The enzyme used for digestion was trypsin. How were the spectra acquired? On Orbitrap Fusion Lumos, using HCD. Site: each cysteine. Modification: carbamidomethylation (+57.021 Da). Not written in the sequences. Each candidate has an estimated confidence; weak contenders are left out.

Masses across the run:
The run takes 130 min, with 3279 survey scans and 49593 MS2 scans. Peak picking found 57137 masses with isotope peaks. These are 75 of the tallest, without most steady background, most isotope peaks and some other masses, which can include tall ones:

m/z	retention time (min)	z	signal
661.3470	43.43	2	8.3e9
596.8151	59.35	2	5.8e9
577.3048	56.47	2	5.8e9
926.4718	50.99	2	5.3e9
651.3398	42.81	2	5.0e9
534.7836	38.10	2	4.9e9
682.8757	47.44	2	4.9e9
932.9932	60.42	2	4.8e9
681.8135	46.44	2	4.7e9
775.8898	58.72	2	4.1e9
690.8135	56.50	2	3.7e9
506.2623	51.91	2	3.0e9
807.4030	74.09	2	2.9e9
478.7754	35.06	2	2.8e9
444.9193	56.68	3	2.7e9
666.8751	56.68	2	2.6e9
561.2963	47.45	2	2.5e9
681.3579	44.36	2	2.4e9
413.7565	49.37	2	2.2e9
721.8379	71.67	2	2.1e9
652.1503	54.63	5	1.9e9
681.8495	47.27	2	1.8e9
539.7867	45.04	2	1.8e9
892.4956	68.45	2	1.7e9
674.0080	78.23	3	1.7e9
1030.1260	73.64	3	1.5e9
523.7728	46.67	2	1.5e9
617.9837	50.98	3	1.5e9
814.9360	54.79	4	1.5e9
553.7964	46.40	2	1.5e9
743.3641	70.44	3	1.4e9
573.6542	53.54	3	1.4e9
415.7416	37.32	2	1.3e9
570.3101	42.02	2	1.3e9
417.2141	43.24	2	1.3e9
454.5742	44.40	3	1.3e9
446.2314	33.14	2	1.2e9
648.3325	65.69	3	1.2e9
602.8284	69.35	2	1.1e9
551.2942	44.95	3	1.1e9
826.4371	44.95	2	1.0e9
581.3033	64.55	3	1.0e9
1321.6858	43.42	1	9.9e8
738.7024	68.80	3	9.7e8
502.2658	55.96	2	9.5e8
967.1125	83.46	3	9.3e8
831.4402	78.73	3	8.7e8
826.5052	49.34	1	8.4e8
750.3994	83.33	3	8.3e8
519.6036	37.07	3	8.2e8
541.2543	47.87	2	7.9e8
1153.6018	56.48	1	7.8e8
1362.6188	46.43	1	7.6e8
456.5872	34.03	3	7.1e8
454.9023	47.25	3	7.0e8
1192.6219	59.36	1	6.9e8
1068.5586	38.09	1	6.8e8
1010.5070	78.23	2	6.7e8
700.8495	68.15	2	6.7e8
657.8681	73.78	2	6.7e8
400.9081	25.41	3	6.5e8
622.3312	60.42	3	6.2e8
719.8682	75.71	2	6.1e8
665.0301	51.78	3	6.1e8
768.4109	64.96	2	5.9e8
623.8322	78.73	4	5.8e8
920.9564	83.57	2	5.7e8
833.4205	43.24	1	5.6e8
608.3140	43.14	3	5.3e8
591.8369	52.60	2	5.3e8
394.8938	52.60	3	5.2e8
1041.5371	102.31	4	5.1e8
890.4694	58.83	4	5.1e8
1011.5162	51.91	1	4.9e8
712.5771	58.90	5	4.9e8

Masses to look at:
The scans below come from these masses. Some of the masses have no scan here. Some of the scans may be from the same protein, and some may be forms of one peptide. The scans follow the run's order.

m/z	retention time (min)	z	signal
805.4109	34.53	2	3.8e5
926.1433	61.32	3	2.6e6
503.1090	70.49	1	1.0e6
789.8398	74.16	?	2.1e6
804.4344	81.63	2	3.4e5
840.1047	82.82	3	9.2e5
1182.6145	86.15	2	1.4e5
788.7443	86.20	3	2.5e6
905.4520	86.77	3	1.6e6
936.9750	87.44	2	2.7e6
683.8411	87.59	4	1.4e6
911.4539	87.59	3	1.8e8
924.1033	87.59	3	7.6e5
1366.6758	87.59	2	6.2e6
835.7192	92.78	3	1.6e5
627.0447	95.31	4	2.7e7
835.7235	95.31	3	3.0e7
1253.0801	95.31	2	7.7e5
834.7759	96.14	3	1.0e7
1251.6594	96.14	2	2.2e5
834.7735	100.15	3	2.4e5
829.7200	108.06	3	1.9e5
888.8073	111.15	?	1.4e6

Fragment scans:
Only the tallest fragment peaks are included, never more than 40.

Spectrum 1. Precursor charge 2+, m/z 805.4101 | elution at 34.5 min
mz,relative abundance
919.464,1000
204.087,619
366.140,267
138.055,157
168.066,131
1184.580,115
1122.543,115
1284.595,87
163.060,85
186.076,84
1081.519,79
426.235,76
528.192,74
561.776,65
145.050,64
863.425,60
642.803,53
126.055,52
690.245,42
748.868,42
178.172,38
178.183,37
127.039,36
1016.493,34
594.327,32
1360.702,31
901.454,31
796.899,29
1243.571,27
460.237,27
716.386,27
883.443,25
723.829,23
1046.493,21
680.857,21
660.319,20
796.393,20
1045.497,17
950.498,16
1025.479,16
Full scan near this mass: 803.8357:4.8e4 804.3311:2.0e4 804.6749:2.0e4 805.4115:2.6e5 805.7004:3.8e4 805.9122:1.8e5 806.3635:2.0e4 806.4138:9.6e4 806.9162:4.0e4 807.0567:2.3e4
Marked peaks: 660.319 y6; 1016.493 y10; 1184.580 y12 +PA; 748.868 y15++ +PSQ; 426.235 b4; 594.327 b6 +PA; 950.498 b10; 796.899 parent-NH3++
ID: IPSQPAPSTAPAEESK - tentative

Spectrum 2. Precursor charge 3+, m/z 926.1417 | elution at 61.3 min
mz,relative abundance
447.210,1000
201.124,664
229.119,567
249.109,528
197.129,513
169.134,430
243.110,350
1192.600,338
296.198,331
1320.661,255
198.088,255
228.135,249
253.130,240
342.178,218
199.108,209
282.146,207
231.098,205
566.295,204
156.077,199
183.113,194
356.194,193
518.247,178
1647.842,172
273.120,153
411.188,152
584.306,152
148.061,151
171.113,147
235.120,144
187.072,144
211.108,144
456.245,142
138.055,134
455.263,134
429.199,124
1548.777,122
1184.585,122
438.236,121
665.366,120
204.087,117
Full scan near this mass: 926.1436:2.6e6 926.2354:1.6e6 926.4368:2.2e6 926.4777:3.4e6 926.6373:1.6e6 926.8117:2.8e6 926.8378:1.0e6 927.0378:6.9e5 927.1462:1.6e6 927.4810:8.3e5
Marked peaks: 148.061 y1 +E; 249.109 y2 +T; 447.210 y4 +PT; 518.247 y5 +A; 229.119 b2 +EV; 456.245 b4 +IN; 584.306 b5 +Q; 231.098 y2-H2O; 429.199 y4-H2O; 211.108 b2-H2O; 438.236 b4-H2O; 566.295 b5-H2O; 665.366 b6-H2O; 201.124 a2; 169.134 internal PV-CO; 171.113 internal GL; 197.129 internal PV; 199.108 internal PT; 228.135 internal IN; 243.110 internal NQ; 342.178 internal NQV; 356.194 internal INQ; 455.263 internal VINQ
ID: EVINQVVEVGAPVTHKGDESGLAPTTE - fairly confident

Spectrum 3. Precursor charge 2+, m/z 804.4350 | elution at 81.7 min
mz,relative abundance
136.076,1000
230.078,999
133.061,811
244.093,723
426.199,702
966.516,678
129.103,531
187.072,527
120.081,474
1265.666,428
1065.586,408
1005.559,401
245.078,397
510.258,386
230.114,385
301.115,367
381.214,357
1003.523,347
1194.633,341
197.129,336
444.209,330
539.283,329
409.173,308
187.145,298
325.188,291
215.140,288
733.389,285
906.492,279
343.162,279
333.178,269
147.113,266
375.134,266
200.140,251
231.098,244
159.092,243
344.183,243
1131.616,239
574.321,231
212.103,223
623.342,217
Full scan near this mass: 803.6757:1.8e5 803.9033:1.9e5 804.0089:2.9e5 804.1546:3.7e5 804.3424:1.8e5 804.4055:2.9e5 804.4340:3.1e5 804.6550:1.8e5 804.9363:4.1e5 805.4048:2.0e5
Marked peaks: 147.113 y1 +K; 381.214 y3 +YA; 510.258 y4 +E; 623.342 y5 +I; 966.516 y8 +TEL; 1065.586 y9 +V; 1194.633 y10 +E; 1265.666 y11 +A; 215.140 b2 +LT; 129.103 y1-H2O; 200.140 y2-H2O; 197.129 b2-H2O; 325.188 b3-H2O; 187.145 a2; 344.183 internal TEL; 136.076 imm. Y
ID: LTQAEVTELIEYAK - confident

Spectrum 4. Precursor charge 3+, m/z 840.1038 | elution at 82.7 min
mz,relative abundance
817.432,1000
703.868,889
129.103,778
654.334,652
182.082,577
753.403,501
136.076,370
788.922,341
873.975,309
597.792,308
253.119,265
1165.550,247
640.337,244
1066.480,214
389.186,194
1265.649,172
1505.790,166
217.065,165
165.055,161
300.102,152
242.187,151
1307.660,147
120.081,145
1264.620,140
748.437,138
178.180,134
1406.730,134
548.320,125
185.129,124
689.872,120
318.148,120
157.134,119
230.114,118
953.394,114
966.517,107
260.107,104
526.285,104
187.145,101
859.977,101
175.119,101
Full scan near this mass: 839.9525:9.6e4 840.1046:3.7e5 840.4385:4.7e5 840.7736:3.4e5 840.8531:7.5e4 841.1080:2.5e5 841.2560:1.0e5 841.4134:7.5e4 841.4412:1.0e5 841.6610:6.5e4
Marked peaks: 182.082 y1 +Y; 253.119 y2 +A; 242.187 b2 +KL; 597.792 b12++; 1307.660 b13 +L; 654.334 b13++; 1406.730 b14 +V; 703.868 b14++; 1505.790 b15 +V; 753.403 b15++; 788.922 b16++ +A; 817.432 b17++ +G; 873.975 b18++ +L; 157.134 internal LA-CO; 185.129 internal LA; 318.148 internal GLM(+15.99); 389.186 internal AGLM(+15.99); 136.076 imm. Y
ID: KLPETGTHDSAGLVVAGLM(+15.99)STLAAY - fairly confident

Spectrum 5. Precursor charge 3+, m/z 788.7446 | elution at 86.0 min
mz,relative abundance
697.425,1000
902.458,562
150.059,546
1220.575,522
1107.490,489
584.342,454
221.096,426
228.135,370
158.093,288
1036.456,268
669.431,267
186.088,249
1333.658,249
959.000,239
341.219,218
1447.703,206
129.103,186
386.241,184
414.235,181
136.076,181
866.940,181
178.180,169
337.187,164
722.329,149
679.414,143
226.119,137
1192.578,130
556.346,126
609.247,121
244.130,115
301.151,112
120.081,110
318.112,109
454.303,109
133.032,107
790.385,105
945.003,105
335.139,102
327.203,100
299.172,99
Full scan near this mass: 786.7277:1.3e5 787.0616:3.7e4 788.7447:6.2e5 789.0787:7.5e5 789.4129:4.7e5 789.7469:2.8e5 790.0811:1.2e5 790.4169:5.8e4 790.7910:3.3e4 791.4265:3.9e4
Marked peaks: 150.059 y1 +M; 221.096 y2 +A; 335.139 y3 +N; 244.130 b2 +DK; 301.151 b3 +G; 414.235 b4 +I; 584.342 b6 +GL; 697.425 b7 +I; 866.940 b17++; 902.458 b18++ +A; 959.000 b19++ +I; 318.112 y3-NH3; 226.119 b2-H2O; 679.414 b7-H2O; 386.241 a4; 556.346 a6; 669.431 a7; 158.093 internal NA-CO; 186.088 internal NA; 228.135 internal LN; 299.172 internal LNA; 341.219 internal ILN; 609.247 internal PGHMDA
ID: DKGIGLIPTVNSPGHMDAILNAM - confident

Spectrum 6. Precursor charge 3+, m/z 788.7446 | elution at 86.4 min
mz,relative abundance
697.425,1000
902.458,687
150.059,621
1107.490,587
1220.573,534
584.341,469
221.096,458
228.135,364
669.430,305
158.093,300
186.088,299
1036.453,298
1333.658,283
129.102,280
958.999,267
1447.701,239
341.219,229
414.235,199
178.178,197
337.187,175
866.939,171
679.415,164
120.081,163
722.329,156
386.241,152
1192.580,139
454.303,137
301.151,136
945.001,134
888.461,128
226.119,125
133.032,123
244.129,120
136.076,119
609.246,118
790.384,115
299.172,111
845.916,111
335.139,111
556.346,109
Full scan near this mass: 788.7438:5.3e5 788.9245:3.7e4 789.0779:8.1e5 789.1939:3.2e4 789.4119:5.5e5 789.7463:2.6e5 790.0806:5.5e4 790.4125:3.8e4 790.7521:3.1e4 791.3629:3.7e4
Same precursor as scan 5 and at about the same time. Recurring here: that scan's b6, b7, b17++, b18++, b19++, y1, y2 and y3.
Marked peaks: 150.059 y1 +M; 221.096 y2 +A; 335.139 y3 +N; 244.129 b2 +DK; 301.151 b3 +G; 414.235 b4 +I; 584.341 b6 +GL; 697.425 b7 +I; 866.939 b17++; 902.458 b18++ +A; 958.999 b19++ +I; 226.119 b2-H2O; 679.415 b7-H2O; 386.241 a4; 556.346 a6; 669.430 a7; 158.093 internal NA-CO; 186.088 internal NA; 228.135 internal LN; 299.172 internal LNA; 341.219 internal ILN; 609.246 internal PGHMDA
ID: DKGIGLIPTVNSPGHMDAILNAM - confident

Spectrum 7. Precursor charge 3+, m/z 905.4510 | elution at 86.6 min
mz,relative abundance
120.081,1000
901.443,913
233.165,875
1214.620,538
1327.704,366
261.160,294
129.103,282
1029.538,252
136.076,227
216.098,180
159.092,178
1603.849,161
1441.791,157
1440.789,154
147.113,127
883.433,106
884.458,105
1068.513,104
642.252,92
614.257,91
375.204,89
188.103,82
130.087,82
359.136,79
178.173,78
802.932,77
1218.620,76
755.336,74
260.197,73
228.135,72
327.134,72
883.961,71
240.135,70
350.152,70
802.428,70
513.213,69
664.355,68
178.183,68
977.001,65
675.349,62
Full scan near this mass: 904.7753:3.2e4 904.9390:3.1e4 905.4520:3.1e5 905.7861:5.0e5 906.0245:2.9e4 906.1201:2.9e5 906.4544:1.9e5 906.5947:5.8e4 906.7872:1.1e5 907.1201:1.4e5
Marked peaks: 147.113 y1 +K; 260.197 y2 +L; 675.349 y7; 901.443 y9 +PE; 1029.538 y10 +K; 1214.620 y12 +GQ; 1327.704 y13 +L; 664.355 y13++; 1440.789 y14 +I; 1603.849 y15 +Y; 802.428 y15++; 883.961 y16++ +Y; 977.001 y17++ +W; 261.160 b2 +FL; 375.204 b3 +N; 129.103 y1-H2O; 130.087 y1-NH3; 883.433 y9-H2O; 233.165 a2; 188.103 internal NT-CO; 216.098 internal NT; 228.135 internal LN; 327.134 internal YY; 350.152 internal WY; 359.136 internal GDW; 513.213 internal WYY; 120.081 imm. F; 136.076 imm. Y; 159.092 imm. W; 802.932 y15++ 13C; 884.458 y16++ 13C; 1441.791 y14 13C
ID: FLNTNGDWYYILGQKPED(-18.01)GGGFLK - leaning

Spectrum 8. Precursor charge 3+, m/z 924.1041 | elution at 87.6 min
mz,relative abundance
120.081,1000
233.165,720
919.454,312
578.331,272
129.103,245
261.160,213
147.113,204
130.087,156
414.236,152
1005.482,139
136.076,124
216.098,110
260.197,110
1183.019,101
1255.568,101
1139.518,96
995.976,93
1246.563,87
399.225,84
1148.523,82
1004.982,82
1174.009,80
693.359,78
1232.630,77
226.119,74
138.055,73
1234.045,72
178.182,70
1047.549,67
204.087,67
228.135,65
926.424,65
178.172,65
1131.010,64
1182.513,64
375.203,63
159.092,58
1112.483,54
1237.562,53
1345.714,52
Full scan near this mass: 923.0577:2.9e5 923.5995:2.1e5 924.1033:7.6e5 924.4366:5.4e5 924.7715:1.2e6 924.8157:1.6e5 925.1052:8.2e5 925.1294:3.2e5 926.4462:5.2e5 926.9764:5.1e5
Marked peaks: 147.113 y1 +K; 260.197 y2 +L; 578.331 y6; 693.359 y7 +D; 919.454 y9 +PE; 1047.549 y10 +K; 1232.630 y12 +GQ; 1345.714 y13 +L; 1255.568 y22++; 261.160 b2 +FL; 375.203 b3 +N; 926.424 b15++; 1182.513 b21++; 129.103 y1-H2O; 130.087 y1-NH3; 1139.518 y20-NH3++; 1246.563 y22-H2O++; 1174.009 b21-NH3++; 233.165 a2; 216.098 internal NT; 228.135 internal LN; 120.081 imm. F; 136.076 imm. Y; 159.092 imm. W; 1183.019 b21++ 13C
ID: FLNTNGDWYYILGQKPEDGGGFLK + a calcium ion in place of two protons (+37.947 Da) (site open) - tentative

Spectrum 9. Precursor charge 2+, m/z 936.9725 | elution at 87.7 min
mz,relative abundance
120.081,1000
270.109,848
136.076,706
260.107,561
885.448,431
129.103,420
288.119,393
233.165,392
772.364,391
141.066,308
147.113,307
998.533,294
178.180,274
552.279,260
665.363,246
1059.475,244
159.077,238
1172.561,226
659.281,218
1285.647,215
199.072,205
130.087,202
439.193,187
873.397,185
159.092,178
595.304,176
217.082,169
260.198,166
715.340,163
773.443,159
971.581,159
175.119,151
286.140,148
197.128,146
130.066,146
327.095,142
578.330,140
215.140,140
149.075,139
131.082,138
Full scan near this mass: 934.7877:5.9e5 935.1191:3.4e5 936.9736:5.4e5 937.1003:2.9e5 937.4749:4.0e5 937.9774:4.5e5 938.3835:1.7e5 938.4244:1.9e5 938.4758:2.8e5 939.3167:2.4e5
Marked peaks: 159.077 b2 +AS; 288.119 b3 +E; 1059.475 b10; 1172.561 b11 +L; 1285.647 b12 +L; 286.140 y3-H2O; 141.066 b2-H2O; 270.109 b3-H2O; 131.082 a2; 439.193 internal SDVH; 136.076 imm. Y
ID: ASELGYSDVHLLLGNDGL - leaning

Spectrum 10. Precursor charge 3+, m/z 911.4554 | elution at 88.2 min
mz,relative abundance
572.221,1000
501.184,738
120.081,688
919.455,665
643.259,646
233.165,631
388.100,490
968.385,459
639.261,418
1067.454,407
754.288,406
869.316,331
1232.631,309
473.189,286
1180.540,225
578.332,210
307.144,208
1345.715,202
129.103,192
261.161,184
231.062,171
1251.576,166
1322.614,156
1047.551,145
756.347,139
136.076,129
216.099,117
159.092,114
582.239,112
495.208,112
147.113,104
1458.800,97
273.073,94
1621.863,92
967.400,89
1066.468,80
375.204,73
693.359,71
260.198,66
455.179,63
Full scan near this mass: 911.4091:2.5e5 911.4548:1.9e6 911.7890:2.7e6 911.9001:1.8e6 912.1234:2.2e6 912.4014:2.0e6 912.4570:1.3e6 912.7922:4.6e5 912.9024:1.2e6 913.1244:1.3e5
Marked peaks: 147.113 y1 +K; 260.198 y2 +L; 578.332 y6; 693.359 y7 +D; 919.455 y9 +PE; 1047.551 y10 +K; 1232.631 y12 +GQ; 1345.715 y13 +L; 1458.800 y14 +I; 1621.863 y15 +Y; 261.161 b2 +FL; 375.204 b3 +N; 129.103 y1-H2O; 233.165 a2; 120.081 imm. F; 136.076 imm. Y; 159.092 imm. W
ID: FLNTNGDWYYILGQKPEDGGGFLK - confident

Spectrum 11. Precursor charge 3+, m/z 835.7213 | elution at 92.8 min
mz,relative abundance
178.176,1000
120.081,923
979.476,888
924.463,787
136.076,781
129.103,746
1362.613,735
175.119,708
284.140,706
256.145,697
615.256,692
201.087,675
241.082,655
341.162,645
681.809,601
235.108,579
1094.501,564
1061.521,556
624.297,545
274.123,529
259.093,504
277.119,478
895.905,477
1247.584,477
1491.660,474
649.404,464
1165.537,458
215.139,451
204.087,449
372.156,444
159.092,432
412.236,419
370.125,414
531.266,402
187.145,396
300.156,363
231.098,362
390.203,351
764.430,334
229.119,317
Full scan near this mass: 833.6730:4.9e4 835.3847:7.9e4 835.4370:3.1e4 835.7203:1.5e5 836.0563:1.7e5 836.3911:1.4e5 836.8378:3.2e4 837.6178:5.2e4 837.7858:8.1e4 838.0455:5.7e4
Marked peaks: 175.119 y1 +R; 979.476 y7; 1094.501 y8 +D; 1165.537 y9 +A; 259.093 b2 +EE; 241.082 b2-H2O; 370.125 b3-H2O; 231.098 a2; 390.203 internal EIF; 120.081 imm. F; 136.076 imm. Y
ID: EEEIFELMTAFADHNKDYFR - fairly confident

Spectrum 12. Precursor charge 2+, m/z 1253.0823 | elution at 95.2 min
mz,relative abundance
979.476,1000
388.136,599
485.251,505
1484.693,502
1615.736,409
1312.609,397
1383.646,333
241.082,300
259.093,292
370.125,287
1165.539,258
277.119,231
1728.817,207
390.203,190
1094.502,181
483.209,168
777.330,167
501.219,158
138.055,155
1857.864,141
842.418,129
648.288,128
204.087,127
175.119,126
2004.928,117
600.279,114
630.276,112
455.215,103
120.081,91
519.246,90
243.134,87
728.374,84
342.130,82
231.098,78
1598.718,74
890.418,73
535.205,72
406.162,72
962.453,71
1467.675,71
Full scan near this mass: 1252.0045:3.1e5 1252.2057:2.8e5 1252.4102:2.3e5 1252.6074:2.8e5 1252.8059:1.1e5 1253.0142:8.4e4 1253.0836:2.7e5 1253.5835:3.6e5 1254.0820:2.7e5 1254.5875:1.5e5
The same neutral mass as scan 11, at another charge, but 2 min later. The peaks in common include that scan's b2, y1, y7, y8 and y9.
Marked peaks: 175.119 y1 +R; 485.251 y3 +YF; 600.279 y4 +D; 728.374 y5 +K; 842.418 y6 +N; 979.476 y7 +H; 1094.502 y8 +D; 1165.539 y9 +A; 1312.609 y10 +F; 1383.646 y11 +A; 1484.693 y12 +T; 1615.736 y13 +M; 1728.817 y14 +L; 1857.864 y15 +E; 2004.928 y16 +F; 259.093 b2 +EE; 388.136 b3 +E; 501.219 b4 +I; 648.288 b5 +F; 777.330 b6 +E; 890.418 b7 +L; 962.453 y7-NH3; 1467.675 y12-NH3; 1598.718 y13-NH3; 241.082 b2-H2O; 370.125 b3-H2O; 483.209 b4-H2O; 630.276 b5-H2O; 231.098 a2; 243.134 internal EI; 277.119 internal FE; 390.203 internal EIF; 519.246 internal EEIF; 120.081 imm. F
ID: EEEIFELMTAFADHNKDYFR - confident

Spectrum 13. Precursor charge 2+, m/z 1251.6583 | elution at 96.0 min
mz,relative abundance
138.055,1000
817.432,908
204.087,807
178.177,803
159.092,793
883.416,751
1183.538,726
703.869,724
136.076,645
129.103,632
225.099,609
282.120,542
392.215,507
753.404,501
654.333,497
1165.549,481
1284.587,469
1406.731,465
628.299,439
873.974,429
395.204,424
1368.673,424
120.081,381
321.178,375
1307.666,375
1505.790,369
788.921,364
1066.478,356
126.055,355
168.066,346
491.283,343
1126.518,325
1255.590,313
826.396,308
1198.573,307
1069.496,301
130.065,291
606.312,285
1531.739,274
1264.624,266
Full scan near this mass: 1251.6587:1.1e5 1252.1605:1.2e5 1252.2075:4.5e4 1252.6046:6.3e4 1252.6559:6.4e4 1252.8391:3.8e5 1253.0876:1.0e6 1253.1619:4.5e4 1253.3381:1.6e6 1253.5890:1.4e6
Relative to scan 4, this peptide measures about 15.99 Da lighter. Shared peaks include that scan's b13++, b14, b14++, b15, b15++, b16++, b17++ and b18++.
Marked peaks: 1307.666 b13; 654.333 b13++; 1406.731 b14 +V; 703.869 b14++; 1505.790 b15 +V; 753.404 b15++; 788.921 b16++ +A; 817.432 b17++ +G; 873.974 b18++ +L; 136.076 imm. Y
ID: KLPETGTHDSAGLVVAGLMSTLAAY - fairly confident

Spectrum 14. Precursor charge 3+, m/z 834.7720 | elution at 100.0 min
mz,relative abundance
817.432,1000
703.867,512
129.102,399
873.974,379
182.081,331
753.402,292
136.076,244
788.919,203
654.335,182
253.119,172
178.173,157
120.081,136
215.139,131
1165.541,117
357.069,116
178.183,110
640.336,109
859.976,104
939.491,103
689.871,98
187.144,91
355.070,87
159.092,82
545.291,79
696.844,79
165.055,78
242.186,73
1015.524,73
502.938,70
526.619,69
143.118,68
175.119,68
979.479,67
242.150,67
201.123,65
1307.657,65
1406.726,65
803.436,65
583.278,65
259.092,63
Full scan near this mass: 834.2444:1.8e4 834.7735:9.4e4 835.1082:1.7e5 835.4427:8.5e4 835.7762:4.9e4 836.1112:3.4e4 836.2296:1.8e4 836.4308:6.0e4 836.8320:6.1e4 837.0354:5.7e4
The same neutral mass as scan 13, at another charge, but 4 min later. The peaks in common include that scan's b13, b13++, b14, b14++, b15++, b16++, b17++ and b18++.
Marked peaks: 182.081 y1 +Y; 253.119 y2 +A; 242.186 b2 +KL; 979.479 b9; 1307.657 b13; 654.335 b13++; 1406.726 b14 +V; 703.867 b14++; 753.402 b15++ +V; 788.919 b16++ +A; 817.432 b17++ +G; 873.974 b18++ +L; 939.491 b19++ +M; 187.144 internal TL-CO; 215.139 internal TL; 242.150 internal AGL; 136.076 imm. Y
ID: KLPETGTHDSAGLVVAGLMSTLAAY - fairly confident

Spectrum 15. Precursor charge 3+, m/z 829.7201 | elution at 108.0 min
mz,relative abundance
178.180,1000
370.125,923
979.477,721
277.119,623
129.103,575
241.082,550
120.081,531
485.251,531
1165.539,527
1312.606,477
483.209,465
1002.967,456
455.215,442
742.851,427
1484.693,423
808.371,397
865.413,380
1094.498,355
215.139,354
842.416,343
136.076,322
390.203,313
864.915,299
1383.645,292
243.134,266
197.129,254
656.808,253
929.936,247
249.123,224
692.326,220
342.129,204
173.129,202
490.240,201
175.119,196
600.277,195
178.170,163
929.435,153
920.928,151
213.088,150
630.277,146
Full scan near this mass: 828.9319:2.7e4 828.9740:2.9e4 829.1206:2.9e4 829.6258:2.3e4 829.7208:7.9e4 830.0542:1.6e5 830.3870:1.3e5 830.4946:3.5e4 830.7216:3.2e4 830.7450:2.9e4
Marked peaks: 175.119 y1 +R; 485.251 y3 +YF; 600.277 y4 +D; 842.416 y6 +NK; 979.477 y7 +H; 490.240 y7++; 1094.498 y8 +D; 1165.539 y9 +A; 1312.606 y10 +F; 656.808 y10++; 1383.645 y11 +A; 692.326 y11++; 1484.693 y12 +T; 742.851 y12++; 808.371 y13++ +M; 864.915 y14++ +L; 929.435 y15++ +E; 1002.967 y16++ +F; 370.125 b3 +EEE(-18.01); 483.209 b4 +I; 630.277 b5 +F; 920.928 y15-NH3++; 241.082 b2-H2O; 342.129 a3; 455.215 a4; 215.139 internal EL-CO; 243.134 internal EL; 249.123 internal FE-CO; 277.119 internal FE; 390.203 internal IFE; 120.081 imm. F; 136.076 imm. Y; 865.413 y14++ 13C; 929.936 y15++ 13C
ID: EEE(-18.01)IFELMTAFADHNKDYFR - doubtful; else EE(-18.01)EIFELMTAFADHNKDYFR - doubtful; else E(-18.01)EEIFELMTAFADHNKDYFR - doubtful

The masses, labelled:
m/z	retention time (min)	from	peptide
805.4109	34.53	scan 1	IPSQPAPSTAPAEESK (only a guess)
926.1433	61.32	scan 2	EVINQVVEVGAPVTHKGDESGLAPTTE
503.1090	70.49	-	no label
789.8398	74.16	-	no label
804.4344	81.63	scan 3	LTQAEVTELIEYAK
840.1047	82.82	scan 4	KLPETGTHDSAGLVVAGLM(+15.99)STLAAY
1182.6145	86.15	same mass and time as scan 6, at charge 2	DKGIGLIPTVNSPGHMDAILNAM
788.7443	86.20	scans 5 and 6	DKGIGLIPTVNSPGHMDAILNAM
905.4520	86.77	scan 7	FLNTNGDWYYILGQKPED(-18.01)GGGFLK (uncertain)
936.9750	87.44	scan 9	ASELGYSDVHLLLGNDGL (uncertain)
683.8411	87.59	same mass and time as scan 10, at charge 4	FLNTNGDWYYILGQKPEDGGGFLK
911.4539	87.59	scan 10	FLNTNGDWYYILGQKPEDGGGFLK
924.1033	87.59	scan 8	FLNTNGDWYYILGQKPEDGGGFLK + a calcium ion in place of two protons (+37.947 Da) (site open) (only a guess)
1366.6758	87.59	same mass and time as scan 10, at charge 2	FLNTNGDWYYILGQKPEDGGGFLK
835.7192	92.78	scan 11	EEEIFELMTAFADHNKDYFR
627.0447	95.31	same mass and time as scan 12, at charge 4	EEEIFELMTAFADHNKDYFR
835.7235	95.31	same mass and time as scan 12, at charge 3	EEEIFELMTAFADHNKDYFR
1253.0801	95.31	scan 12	EEEIFELMTAFADHNKDYFR
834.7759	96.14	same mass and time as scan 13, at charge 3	KLPETGTHDSAGLVVAGLMSTLAAY
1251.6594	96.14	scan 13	KLPETGTHDSAGLVVAGLMSTLAAY
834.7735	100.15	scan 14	KLPETGTHDSAGLVVAGLMSTLAAY
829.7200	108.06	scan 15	EEE(-18.01)IFELMTAFADHNKDYFR (site uncertain)
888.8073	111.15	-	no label